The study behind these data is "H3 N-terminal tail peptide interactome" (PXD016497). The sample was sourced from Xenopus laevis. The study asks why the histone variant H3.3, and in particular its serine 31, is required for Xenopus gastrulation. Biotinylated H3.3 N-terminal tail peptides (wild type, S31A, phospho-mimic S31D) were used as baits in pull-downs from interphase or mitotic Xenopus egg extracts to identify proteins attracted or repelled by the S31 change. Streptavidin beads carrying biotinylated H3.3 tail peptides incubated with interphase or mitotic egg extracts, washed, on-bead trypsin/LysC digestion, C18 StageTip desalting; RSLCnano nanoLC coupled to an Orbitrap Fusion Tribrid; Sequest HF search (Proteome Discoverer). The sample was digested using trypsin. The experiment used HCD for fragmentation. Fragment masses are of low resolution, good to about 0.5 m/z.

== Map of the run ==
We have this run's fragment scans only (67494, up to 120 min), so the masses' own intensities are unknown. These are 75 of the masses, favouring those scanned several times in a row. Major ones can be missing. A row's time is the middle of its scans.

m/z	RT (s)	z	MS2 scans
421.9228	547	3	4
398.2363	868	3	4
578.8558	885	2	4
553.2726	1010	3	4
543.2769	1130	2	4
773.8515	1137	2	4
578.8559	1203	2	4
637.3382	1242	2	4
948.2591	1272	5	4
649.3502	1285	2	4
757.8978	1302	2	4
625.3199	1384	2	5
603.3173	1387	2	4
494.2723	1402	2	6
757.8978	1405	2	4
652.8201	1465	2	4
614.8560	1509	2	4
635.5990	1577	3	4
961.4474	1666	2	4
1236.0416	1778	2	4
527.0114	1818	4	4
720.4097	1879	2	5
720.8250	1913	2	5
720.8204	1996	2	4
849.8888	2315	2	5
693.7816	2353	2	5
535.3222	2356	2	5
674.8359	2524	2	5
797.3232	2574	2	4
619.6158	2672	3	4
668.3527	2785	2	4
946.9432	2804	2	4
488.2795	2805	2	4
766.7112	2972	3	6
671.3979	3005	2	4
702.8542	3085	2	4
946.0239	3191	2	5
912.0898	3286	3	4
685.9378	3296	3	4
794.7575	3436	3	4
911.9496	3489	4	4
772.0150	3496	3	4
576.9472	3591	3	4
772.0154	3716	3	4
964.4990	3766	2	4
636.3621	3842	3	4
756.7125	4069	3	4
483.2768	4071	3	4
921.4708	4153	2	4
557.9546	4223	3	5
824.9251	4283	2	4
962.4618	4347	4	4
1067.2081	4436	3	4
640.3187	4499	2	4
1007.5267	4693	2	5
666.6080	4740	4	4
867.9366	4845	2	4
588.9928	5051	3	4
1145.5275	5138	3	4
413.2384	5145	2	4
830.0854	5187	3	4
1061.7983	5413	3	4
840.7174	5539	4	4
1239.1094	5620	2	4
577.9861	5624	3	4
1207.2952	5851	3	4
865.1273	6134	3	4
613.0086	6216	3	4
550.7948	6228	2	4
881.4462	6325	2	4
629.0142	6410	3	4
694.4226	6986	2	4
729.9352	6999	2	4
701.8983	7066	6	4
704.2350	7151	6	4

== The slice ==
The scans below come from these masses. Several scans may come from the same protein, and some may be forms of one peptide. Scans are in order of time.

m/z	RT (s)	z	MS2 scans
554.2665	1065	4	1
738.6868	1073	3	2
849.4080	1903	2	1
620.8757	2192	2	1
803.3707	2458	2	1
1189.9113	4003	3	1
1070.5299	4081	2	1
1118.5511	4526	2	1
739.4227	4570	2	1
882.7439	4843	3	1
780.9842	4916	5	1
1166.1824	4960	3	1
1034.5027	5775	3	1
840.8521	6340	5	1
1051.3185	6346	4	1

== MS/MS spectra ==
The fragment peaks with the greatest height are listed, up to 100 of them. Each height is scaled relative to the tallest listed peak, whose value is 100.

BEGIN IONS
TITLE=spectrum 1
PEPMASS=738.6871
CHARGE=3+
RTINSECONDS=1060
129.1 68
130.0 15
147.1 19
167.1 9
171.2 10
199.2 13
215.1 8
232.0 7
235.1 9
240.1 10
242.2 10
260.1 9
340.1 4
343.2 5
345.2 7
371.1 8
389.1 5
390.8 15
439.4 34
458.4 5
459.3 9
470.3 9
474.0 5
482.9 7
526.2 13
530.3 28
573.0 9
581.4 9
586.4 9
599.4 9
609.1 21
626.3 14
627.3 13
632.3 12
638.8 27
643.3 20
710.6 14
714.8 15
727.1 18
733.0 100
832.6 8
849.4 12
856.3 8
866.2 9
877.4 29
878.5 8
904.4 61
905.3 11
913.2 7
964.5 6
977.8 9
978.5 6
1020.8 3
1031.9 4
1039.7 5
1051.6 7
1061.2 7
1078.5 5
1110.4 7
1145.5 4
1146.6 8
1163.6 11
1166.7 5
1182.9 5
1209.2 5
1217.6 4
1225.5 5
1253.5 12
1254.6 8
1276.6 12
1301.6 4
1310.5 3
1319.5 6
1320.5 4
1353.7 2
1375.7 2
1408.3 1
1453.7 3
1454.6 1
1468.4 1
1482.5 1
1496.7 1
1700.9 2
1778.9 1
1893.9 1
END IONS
Rank 1: QMEKDETVSDSSPHIANIGR - high
Marked peaks:
y2-NH3+	215.1
b2+	260.1
y3+	345.2
b3-H2O+	371.1
b3+	389.1
y7++	390.8
y8++	439.4
y4+	459.3
y9++	482.9
y10++	526.2
y5+	530.3
b5+	632.3
y6+	643.3
y14++	727.1
parent-H2O+++	733.0
y16++	849.4
y8+	877.4
y17-H2O++	904.4
y9+	964.5
y18++	977.8
y10+	1051.6
b10-H2O+	1145.5
b10+	1163.6
y11+	1166.7
y12+	1253.5
y12+ M+1	1254.6
b12-H2O+	1319.5
y14+	1453.7
y14+ M+1	1454.6

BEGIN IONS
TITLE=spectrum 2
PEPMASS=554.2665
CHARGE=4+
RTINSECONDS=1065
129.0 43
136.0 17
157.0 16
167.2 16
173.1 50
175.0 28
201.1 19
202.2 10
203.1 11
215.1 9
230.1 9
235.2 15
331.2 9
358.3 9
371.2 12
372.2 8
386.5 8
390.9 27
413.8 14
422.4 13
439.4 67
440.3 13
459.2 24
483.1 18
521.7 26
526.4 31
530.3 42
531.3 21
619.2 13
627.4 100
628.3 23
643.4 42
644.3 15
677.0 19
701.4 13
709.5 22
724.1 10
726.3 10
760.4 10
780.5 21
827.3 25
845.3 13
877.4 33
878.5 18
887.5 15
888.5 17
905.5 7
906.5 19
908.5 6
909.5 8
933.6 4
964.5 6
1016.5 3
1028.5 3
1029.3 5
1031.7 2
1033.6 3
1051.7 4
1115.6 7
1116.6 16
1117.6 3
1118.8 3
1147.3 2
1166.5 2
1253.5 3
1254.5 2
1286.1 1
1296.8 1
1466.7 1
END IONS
Same neutral mass as scan 1, in a different charge state and at about the same time. The peaks in common include scan 1's y7++, y8+, y8++, y9+, y10+, y10++, y11+ and y12+.
Rank 1: QMEKDETVSDSSPHIANIGR - high
Marked peaks:
y1-H2O+	157.0
y3++	173.1
y1+	175.0
y2-NH3+	215.1
y4++	230.1
b3-H2O+	371.2
y7++	390.9
y8++	439.4
y4+	459.2
y10++	526.4
y5+	530.3
y12++	627.4
y6+	643.4
y6+ M+1	644.3
y13++	677.0
y7+	780.5
b7-NH3+	845.3
y8+	877.4
y9+	964.5
y10-H2O+	1033.6
y10+	1051.7
y11+	1166.5
y12+	1253.5
y12+ M+1	1254.5

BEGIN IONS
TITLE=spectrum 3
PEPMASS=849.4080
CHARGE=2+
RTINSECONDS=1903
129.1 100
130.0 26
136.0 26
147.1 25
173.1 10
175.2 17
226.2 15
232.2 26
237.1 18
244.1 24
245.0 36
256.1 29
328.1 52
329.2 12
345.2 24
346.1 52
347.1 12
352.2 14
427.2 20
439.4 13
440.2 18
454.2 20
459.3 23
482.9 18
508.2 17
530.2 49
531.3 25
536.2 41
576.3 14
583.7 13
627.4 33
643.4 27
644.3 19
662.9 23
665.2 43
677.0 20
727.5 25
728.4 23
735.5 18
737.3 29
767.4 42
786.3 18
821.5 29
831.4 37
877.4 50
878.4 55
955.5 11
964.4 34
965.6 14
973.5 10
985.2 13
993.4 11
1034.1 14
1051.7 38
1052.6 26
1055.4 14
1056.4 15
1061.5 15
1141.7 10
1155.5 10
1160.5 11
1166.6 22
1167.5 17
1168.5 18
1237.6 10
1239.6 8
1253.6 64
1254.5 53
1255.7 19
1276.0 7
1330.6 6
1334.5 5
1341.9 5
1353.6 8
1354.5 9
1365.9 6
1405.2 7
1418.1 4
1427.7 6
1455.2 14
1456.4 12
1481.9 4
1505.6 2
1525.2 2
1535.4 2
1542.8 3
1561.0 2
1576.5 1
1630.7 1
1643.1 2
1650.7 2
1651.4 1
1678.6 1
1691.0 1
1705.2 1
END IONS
Compared with scan 2, the neutral mass is about 516.24 Da lighter. The peaks in common include scan 2's y8+, y8++, y9+, y10+, y11+, y12+, y12++ and y13++.
Rank 1: DETVSDSSPHIANIGR - high
Marked peaks:
y1+	175.2
y2+	232.2
b2+	245.0
b3-H2O+	328.1
y3+	345.2
b3+	346.1
b4-H2O+	427.2
y8++	439.4
y4+	459.3
y9++	482.9
y5+	530.2
y11++	583.7
y12++	627.4
y6+	643.4
y13++	677.0
y14++	727.5
y8+	877.4
y9+	964.4
y10+	1051.7
y10+ M+1	1052.6
b10+	1055.4
y11+	1166.6
y11+ M+1	1167.5
b11+	1168.5
b12+	1239.6
y12+	1253.6
y12+ M+1	1254.5
b13+	1353.6
b15-H2O+	1505.6

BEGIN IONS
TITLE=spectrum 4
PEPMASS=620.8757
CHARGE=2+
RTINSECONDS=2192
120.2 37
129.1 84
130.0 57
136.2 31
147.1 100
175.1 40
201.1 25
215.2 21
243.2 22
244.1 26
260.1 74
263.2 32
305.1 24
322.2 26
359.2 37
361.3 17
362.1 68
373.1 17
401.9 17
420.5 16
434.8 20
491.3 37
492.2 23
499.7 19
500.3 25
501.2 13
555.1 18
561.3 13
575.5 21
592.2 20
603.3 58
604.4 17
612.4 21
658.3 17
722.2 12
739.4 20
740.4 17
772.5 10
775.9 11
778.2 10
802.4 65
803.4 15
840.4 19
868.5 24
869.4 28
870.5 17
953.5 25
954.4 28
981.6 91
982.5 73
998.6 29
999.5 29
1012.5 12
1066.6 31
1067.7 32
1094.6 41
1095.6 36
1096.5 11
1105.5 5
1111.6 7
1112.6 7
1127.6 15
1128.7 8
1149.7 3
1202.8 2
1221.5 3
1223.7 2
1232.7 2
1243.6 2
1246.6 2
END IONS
Rank 1: LEQMRPLLIK - high
Marked peaks:
y1-H2O+	129.1
y1+	147.1
a2+	215.2
b2+ or y2-NH3+	243.2
y2+	260.1
b7++	434.8
b8++	491.3
y8++	500.3
b5+	658.3
y6+	739.4
b7+	868.5
b8+	981.6
y8+	998.6
b9+	1094.6
b9+ M+1	1095.6
y9+	1127.6
y9+ M+1	1128.7

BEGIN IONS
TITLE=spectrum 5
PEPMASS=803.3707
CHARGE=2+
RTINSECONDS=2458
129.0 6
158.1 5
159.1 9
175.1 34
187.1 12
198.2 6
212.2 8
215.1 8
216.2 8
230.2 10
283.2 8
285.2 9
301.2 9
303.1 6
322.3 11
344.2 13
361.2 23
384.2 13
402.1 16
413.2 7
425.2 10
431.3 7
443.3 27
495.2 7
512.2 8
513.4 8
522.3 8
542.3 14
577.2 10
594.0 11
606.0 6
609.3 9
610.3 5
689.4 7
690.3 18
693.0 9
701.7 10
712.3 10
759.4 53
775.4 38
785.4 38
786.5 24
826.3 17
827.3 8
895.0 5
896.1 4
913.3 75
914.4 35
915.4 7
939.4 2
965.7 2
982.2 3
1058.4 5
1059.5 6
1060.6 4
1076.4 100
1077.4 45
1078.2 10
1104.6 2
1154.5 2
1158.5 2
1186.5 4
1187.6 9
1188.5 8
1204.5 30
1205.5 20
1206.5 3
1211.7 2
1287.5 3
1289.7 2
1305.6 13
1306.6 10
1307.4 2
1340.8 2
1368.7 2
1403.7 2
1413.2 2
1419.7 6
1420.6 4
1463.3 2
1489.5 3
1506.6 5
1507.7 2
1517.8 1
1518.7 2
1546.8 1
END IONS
Rank 1: VSNTQYSNCSSIFR - high
Marked peaks:
y1-NH3+	158.1
a2+	159.1
y1+	175.1
b2+	187.1
b3-H2O+	283.2
b3+	301.2
y2+	322.3
b4-H2O+	384.2
b4+	402.1
b5-H2O+	512.2
y4+	522.3
y10-H2O++	594.0
y5+	609.3
y6+	712.3
y7+	826.3
y7+ M+1	827.3
y8+	913.3
y8+ M+1	914.4
y9-H2O+	1058.4
y9-NH3+	1059.5
y9-NH3+ M+1	1060.6
y9+	1076.4
y9+ M+1	1077.4
b11-NH3+	1154.5
y10-H2O+	1186.5
y10-NH3+	1187.6
y10-NH3+ M+1	1188.5
y10+	1204.5
y10+ M+1	1205.5
y11-H2O+	1287.5
y11+	1305.6
y11+ M+1	1306.6
y13-NH3+	1489.5
y13+	1506.6
y13+ M+1	1507.7

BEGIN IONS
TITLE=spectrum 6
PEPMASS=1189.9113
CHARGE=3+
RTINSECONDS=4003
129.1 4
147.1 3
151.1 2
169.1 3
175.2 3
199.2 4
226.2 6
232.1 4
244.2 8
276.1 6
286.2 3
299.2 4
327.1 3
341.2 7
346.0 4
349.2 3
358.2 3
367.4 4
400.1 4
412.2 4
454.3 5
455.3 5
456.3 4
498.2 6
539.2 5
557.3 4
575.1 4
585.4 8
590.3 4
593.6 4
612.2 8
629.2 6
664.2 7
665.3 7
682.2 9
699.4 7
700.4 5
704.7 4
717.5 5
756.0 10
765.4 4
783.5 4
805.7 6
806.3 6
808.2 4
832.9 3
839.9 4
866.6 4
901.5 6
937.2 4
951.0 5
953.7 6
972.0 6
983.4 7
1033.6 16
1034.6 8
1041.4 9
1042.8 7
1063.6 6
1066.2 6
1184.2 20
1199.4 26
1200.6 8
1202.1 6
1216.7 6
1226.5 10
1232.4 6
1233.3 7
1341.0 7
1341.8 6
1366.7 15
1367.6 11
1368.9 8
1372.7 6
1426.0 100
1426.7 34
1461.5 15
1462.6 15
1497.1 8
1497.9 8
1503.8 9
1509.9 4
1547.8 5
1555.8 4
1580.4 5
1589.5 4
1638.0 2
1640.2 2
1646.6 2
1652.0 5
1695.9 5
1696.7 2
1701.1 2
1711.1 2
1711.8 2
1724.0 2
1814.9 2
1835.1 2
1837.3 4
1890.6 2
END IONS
Rank 1: SNGTNTAAPQDIYAVN[Deamidated]DIAFHPVHGTLATVGSDGR - low; or SNGTNTAAPQ[Deamidated]DIYAVNDIAFHPVHGTLATVGSDGR - very low; or SNGTNTAAPQDIYAVNDIAFHPVHGTLATVGSDGR as its M+1 isotope - very low
Marked peaks for the first candidate:
y1+	175.2
y2+	232.1
b6-H2O+	557.3
y6+	590.3
b8-H2O+	699.4
b8+	717.5
y11+	1033.6
y11+ M+1	1034.6
parent-H2O+++	1184.2
b23++ or y23++	1199.4
y14+	1366.7
y14+ M+1	1367.6
y27++	1426.0
y28++	1461.5
y15+ or b15+	1503.8
y30++	1547.8
y18+	1835.1

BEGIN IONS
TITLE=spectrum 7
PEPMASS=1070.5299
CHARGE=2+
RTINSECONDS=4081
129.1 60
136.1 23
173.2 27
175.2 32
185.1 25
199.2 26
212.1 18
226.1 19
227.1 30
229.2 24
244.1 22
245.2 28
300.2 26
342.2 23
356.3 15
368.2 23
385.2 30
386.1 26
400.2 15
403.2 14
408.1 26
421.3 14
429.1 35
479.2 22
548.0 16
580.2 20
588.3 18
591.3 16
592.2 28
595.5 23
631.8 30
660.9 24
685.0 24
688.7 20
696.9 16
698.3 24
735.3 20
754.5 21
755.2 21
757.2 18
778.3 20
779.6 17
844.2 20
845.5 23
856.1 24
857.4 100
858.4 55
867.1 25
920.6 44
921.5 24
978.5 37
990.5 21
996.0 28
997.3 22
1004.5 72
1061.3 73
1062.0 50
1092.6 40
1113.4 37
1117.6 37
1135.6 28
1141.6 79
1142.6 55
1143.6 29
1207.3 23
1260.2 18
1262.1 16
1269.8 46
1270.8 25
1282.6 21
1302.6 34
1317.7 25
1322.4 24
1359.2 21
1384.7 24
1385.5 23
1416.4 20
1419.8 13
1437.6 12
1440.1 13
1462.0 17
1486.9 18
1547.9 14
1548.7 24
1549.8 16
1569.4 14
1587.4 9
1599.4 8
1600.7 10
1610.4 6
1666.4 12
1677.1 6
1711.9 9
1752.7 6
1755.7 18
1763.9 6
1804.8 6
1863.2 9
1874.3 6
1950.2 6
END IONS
Rank 1: ALDEYYDKHFPEFVPLR as its M+1 isotope - high
Marked peaks:
Y immonium	136.1
y1+	175.2
b2+	185.1
b3+	300.2
y3-NH3+	368.2
y3+	385.2
b4+	429.1
b5+	592.2
b6+	755.2
y13++	856.1
y7+	857.4
y7+ M+1	858.4
y14++	920.6
y8+	1004.5
parent-H2O++	1061.3
parent-NH3++	1062.0
b9+	1135.6
y9+	1141.6
y9+ M+1	1142.6
y10+	1269.8
y10+ M+1	1270.8
b10+	1282.6
y11+	1384.7
y12+	1547.9

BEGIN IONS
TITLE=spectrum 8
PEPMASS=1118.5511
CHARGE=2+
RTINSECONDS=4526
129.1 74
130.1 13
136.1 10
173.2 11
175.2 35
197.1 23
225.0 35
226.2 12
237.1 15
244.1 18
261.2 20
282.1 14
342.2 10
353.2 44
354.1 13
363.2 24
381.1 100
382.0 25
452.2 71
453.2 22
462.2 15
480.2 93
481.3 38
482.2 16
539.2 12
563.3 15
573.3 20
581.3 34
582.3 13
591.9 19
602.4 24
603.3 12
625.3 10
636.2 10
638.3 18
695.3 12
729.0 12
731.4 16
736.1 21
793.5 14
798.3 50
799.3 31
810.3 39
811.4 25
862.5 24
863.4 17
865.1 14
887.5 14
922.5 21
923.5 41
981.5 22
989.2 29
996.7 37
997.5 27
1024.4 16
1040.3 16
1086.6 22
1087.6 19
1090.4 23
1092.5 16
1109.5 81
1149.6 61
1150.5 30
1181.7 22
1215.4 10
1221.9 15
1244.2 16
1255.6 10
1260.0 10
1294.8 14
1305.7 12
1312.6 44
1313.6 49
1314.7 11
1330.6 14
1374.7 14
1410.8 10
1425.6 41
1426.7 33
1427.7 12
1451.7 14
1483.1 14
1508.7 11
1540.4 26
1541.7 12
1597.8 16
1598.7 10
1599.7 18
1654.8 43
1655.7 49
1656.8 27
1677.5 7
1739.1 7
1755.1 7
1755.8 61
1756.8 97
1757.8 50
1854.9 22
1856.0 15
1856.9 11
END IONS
Rank 1: VGSHVTGGDIYGMVMENSLIR as its M+1 isotope - high
Marked peaks:
a2+	129.1
Y immonium	136.1
y1+	175.2
b3+	244.1
a4+	353.2
b4-H2O+	363.2
b4+	381.1
b4+ M+1	382.0
a5+	452.2
b5-H2O+	462.2
b5+	480.2
b5+ M+1	481.3
b6-H2O+	563.3
b6+	581.3
b6+ M+1	582.3
y5+	602.4
y5+ M+1	603.3
b7+	638.3
b8+	695.3
y6+	731.4
b9+	810.3
b9+ M+1	811.4
y7+	862.5
y7+ M+1	863.4
b10+	923.5
y18++	996.7
y19++	1040.3
b11+	1086.6
b11+ M+1	1087.6
y9+	1092.5
parent-H2O++	1109.5
y10+	1149.6
y10+ M+1	1150.5
y11+	1312.6
y12+	1425.6
y12+ M+1	1426.7
y14+	1597.8
y14+ M+1	1598.7
y15+	1654.8
y15+ M+1	1655.7
y16+	1755.8
y17+	1854.9
y17+ M+1	1856.0

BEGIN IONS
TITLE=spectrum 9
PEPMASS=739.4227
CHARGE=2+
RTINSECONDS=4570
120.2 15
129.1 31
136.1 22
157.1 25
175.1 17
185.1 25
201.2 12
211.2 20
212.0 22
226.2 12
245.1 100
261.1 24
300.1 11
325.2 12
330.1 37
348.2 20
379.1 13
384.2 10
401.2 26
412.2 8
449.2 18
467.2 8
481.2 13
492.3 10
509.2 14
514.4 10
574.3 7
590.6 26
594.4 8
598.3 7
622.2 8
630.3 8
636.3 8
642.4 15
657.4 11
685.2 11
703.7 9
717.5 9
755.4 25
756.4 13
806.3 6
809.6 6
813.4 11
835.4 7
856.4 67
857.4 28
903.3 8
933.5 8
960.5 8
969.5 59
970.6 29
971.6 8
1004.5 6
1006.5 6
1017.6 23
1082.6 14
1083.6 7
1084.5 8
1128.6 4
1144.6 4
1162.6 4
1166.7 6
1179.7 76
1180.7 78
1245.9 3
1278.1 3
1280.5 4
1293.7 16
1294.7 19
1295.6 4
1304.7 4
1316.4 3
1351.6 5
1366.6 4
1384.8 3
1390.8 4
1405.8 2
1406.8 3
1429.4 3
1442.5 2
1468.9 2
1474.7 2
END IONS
Rank 1: SPNPLLTLQLPER - high
Marked peaks:
a2+ or y1-H2O+	157.1
y1+	175.1
b2+	185.1
b4-NH3+	379.1
y3-NH3+	384.2
y3+	401.2
a5+	481.2
b5-NH3+	492.3
b5+	509.2
y4+	514.4
y10++	590.6
a6+	594.4
b6+	622.2
y5+	642.4
y6+	755.4
y6+ M+1	756.4
y7+	856.4
y7+ M+1	857.4
y8+	969.5
y8+ M+1	970.6
y9+	1082.6
y9+ M+1	1083.6
y10-NH3+	1162.6
y10+	1179.7
y11+	1293.7
y12+	1390.8

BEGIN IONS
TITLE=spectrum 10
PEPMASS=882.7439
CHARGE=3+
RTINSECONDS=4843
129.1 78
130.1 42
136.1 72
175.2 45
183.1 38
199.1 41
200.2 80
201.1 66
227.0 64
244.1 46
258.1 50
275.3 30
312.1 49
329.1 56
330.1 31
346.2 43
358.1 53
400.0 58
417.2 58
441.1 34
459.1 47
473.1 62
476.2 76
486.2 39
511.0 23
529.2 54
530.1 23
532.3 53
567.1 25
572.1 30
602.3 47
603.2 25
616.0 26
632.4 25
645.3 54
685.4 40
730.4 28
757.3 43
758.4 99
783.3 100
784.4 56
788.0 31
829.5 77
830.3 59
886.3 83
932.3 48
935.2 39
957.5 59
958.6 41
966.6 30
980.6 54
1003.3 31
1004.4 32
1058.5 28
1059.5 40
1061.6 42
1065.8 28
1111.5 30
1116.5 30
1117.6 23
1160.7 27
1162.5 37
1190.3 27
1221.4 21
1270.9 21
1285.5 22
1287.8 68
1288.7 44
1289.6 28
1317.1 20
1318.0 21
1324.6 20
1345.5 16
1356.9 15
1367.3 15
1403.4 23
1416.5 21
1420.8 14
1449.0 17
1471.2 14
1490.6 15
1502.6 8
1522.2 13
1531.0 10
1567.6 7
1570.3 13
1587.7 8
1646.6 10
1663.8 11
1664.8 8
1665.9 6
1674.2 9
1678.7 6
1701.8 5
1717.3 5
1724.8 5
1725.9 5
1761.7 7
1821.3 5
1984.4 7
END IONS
Rank 1: AQEAEPEMPPYDETTQALIDAAQK - high
Marked peaks:
y1-H2O+	129.1
Y immonium	136.1
b2+	200.2
y2+	275.3
b3-NH3+	312.1
b3+	329.1
y3+	346.2
y4+	417.2
b5+	529.2
b5+ M+1	530.1
y5+	532.3
y6+	645.3
y7+	758.4
y8+	829.5
b8+	886.3
y9+	957.5
y9+ M+1	958.6
y10+	1058.5
y19++	1059.5
y15+	1663.8
y15+ M+1	1664.8

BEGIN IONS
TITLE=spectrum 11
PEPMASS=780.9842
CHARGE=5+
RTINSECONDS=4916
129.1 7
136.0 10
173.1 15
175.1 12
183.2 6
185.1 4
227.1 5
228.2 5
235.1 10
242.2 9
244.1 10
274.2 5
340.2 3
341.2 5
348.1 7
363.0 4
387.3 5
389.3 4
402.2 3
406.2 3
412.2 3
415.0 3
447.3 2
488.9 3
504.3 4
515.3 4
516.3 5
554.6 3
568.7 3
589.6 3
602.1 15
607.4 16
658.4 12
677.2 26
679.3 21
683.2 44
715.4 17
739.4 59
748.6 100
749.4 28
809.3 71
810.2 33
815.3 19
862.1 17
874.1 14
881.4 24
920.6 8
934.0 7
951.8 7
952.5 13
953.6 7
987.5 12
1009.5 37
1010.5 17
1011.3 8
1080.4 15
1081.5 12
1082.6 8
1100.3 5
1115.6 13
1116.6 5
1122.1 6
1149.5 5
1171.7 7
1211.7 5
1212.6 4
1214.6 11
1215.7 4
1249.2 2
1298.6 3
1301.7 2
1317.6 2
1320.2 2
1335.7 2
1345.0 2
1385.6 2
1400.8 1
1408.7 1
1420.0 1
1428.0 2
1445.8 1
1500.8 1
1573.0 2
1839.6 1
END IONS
Rank 1: IRDEERESQFGYVHGVSGPVVTASSMAGAAMYELVR as its M+2 isotope - high
Marked peaks:
Y immonium	136.0
y1+	175.1
a2+	242.2
y2+	274.2
y5++	340.2
y3+	387.3
y4+	516.3
y5+	679.3
b18+++	683.2
b19+++	715.4
b20+++	748.6
b22+++	815.3
b14++	874.1
y7+	881.4
y8+	952.5
y8+ M+1	953.6
a8+	987.5
y9+	1009.5
y9+ M+1	1010.5
y10+	1080.4
y10+ M+1	1081.5
a9+	1115.6
b20++	1122.1
y11+	1211.7
y11+ M+1	1212.6
y12+	1298.6
y13+	1385.6

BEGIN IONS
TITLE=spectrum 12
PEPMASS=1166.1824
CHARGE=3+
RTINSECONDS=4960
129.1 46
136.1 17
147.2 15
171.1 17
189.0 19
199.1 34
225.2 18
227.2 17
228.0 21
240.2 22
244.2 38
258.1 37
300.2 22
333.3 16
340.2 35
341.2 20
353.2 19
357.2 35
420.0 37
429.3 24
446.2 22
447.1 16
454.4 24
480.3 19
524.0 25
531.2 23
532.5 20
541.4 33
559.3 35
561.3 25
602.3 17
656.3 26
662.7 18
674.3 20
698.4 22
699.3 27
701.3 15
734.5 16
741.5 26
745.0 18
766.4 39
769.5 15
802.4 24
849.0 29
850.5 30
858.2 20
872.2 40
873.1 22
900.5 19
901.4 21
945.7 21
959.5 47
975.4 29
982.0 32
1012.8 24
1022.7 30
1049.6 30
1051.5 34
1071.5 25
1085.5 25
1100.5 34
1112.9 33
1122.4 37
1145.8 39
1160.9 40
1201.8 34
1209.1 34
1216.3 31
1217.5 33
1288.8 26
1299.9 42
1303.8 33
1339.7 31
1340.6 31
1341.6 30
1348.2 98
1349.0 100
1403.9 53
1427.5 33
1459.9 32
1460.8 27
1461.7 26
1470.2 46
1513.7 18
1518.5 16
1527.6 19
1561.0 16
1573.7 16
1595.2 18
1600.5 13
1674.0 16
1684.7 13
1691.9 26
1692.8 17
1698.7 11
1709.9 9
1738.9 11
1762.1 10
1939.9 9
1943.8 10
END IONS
Rank 1: TSEQLDQPISACSFNHNGNIFAYSSSYDWSK - high
Marked peaks:
y1-H2O+	129.1
Y immonium	136.1
y1+	147.2
b2-H2O+	171.1
b2+	189.0
b3-H2O+	300.2
y3+	420.0
b4+	446.2
y8++	480.3
a5+	531.2
b5+	559.3
b6-H2O+	656.3
b6+	674.3
y5+	698.4
b7+ or b15-H2O++	802.4
y7+	872.2
y7+ M+1	873.1
y8+	959.5
b19++	1022.7
a10+	1071.5
y19++	1112.9
y9+	1122.4
y23++	1299.9
y24++	1348.2
y30++	1698.7
y15+	1738.9

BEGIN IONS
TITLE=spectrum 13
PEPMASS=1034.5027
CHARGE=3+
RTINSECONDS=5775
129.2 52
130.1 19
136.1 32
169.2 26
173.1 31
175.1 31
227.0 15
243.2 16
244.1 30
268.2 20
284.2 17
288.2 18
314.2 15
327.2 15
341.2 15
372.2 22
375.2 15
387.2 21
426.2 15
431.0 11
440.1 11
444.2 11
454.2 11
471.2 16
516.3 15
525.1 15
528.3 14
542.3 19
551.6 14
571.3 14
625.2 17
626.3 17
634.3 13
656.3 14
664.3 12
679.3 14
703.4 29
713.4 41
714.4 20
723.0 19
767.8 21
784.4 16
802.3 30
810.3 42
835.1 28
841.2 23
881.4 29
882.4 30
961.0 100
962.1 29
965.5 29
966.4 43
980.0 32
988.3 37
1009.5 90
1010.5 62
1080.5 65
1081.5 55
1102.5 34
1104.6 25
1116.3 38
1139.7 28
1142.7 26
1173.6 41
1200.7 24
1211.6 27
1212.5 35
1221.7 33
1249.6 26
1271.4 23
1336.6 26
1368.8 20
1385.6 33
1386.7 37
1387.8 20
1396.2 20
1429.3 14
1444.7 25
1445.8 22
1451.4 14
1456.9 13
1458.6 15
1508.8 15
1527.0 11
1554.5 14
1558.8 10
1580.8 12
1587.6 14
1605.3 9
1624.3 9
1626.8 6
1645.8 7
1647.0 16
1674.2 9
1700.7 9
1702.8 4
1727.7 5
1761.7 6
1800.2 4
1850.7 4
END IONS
Rank 1: ESQFGYVHGVSGPVVTASSMAGAAMYELVR as its M+1 isotope - fairly high
Marked peaks:
Y immonium	136.1
y1+	175.1
b3-H2O+	327.2
y3+	387.2
y4+	516.3
y5+	679.3
b14++	723.0
y6+	810.3
y7+	881.4
b9-NH3+	988.3
y9+	1009.5
y9+ M+1	1010.5
y10+	1080.5
y10+ M+1	1081.5
b10+	1104.6
y11+	1211.6
y13+	1385.6
b14+	1444.7
b14+ M+1	1445.8
b16-H2O+	1626.8

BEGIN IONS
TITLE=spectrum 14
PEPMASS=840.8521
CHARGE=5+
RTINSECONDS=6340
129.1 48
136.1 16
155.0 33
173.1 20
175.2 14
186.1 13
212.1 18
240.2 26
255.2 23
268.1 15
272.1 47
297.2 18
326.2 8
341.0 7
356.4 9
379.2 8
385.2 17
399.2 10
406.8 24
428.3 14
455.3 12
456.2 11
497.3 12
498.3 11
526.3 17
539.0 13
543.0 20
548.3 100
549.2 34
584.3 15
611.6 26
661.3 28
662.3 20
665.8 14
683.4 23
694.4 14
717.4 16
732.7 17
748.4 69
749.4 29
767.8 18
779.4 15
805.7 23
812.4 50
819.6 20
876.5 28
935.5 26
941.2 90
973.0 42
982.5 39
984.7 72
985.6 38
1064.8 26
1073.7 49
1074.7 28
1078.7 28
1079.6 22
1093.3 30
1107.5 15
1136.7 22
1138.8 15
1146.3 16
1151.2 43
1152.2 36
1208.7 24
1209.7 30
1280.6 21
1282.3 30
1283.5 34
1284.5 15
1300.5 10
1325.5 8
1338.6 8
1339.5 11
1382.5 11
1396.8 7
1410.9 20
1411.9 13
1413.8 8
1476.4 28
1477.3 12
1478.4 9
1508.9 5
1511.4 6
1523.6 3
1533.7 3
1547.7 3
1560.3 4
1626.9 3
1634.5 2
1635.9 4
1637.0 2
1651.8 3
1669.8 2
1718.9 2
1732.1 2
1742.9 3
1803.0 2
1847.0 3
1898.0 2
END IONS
Rank 1: TGKPLSVELGPGIMGSIFDGIQRPLKDISDTTQSIYIPR - high
Marked peaks:
Y immonium	136.1
y1+	175.2
y2-NH3+	255.2
y2+	272.1
y3+	385.2
b8++	406.8
b5+	497.3
y4+	548.3
y4+ M+1	549.2
b6+	584.3
y5+	661.3
b7+	683.4
y6+	748.4
y6+ M+1	749.4
y20+++	767.8
b8+	812.4
b17++	819.6
y7+	876.5
b10+	982.5
y26+++	984.7
y29+++	1073.7
y9+	1078.7
b12+	1136.7
y20++	1151.2
y21++	1208.7
y11+	1280.6
y22++	1282.3
y24++	1382.5
y25++	1410.9
y26++	1476.4
y13+	1508.9
y16+	1847.0

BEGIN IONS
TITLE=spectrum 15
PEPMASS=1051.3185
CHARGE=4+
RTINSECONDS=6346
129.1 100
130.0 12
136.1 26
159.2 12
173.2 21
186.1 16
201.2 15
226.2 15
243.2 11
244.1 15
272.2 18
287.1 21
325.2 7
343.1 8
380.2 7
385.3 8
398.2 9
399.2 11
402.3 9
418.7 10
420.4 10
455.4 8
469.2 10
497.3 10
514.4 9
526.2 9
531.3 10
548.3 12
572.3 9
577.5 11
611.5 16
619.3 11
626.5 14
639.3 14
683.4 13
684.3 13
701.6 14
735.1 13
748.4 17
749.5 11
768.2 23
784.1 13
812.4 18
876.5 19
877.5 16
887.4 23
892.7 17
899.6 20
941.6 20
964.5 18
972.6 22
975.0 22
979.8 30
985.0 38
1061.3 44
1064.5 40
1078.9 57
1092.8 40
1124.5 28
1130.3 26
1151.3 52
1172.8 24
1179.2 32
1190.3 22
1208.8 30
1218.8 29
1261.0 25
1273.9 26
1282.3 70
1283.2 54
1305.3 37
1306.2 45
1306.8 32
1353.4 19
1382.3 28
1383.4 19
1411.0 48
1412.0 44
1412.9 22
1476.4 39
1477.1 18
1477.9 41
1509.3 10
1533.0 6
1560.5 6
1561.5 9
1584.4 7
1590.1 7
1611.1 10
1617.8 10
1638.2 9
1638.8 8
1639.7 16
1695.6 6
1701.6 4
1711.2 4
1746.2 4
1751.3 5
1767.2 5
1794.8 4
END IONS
Rank 1: TGKPLSVELGPGIMGSIFDGIQRPLKDISDTTQSIYIPR as its M+2 isotope - high
Marked peaks:
Y immonium	136.1
b2+	159.2
y2+	272.2
b3+	287.1
y3+	385.3
b5+	497.3
y4+	548.3
b7+	683.4
y6+	748.4
b8+	812.4
y7+	876.5
b19-H2O++	941.6
b10-H2O+	964.5
y9+	1078.9
y30+++	1092.8
y31+++	1130.3
y20++	1151.3
y21++	1208.8
y22++	1282.3
y36+++	1305.3
y24++	1382.3
y25++	1411.0
y26++	1476.4
y27++	1533.0
y28++	1561.5
y30++	1638.2

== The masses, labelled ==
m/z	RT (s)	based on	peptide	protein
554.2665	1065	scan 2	QMEKDETVSDSSPHIANIGR	capzb.S
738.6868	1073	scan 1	QMEKDETVSDSSPHIANIGR	capzb.S
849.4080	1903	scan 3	DETVSDSSPHIANIGR	capzb.S
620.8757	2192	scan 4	LEQMRPLLIK	pold2
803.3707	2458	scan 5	VSNTQYSNCSSIFR	pold2
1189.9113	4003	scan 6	SNGTNTAAPQDIYAVN[Deamidated]DIAFHPVHGTLATVGSDGR (uncertain)	a variant or close relative of Rae1 protein homolog (A0A974H2F2)
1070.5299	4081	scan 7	ALDEYYDKHFPEFVPLR as its M+1 isotope	atp6v1a.L
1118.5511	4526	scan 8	VGSHVTGGDIYGMVMENSLIR as its M+1 isotope	atp6v1a.L
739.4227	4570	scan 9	SPNPLLTLQLPER	Rae1 protein homolog (A0A974H2F2)
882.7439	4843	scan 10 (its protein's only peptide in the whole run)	AQEAEPEMPPYDETTQALIDAAQK	prkcsh.S (rests on one peptide)
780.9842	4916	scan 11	IRDEERESQFGYVHGVSGPVVTASSMAGAAMYELVR as its M+2 isotope	atp6v1a.L
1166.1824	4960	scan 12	TSEQLDQPISACSFNHNGNIFAYSSSYDWSK	Rae1 protein homolog (A0A974H2F2)
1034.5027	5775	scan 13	ESQFGYVHGVSGPVVTASSMAGAAMYELVR as its M+1 isotope	atp6v1a.L
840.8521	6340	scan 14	TGKPLSVELGPGIMGSIFDGIQRPLKDISDTTQSIYIPR	atp6v1a.L
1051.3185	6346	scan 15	TGKPLSVELGPGIMGSIFDGIQRPLKDISDTTQSIYIPR as its M+2 isotope	atp6v1a.L

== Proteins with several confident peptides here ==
- Scans 1, 2 and 3: 2 peptides of F-actin-capping protein subunit beta (capzb.S, A0A8J1L9S9). These scans cover residues 196-215 of its 277 residues.
- Scans 4 and 5: 2 peptides of DNA polymerase delta subunit 2 (pold2, O93610). These scans cover residues 27-40 and 58-67 of its 463 residues.
- Scans 6, 9 and 12: 3 peptides of Rae1 protein homolog (XELAEV_18043499mg, A0A974H2F2) or of its close relatives.
- Scans 7, 8, 11, 13, 14 and 15: 5 peptides of V-type proton ATPase catalytic subunit A (atp6v1a.L, Q4KLX0). These scans cover residues 9-44, 82-120, 143-163 and 460-476 of its 617 residues.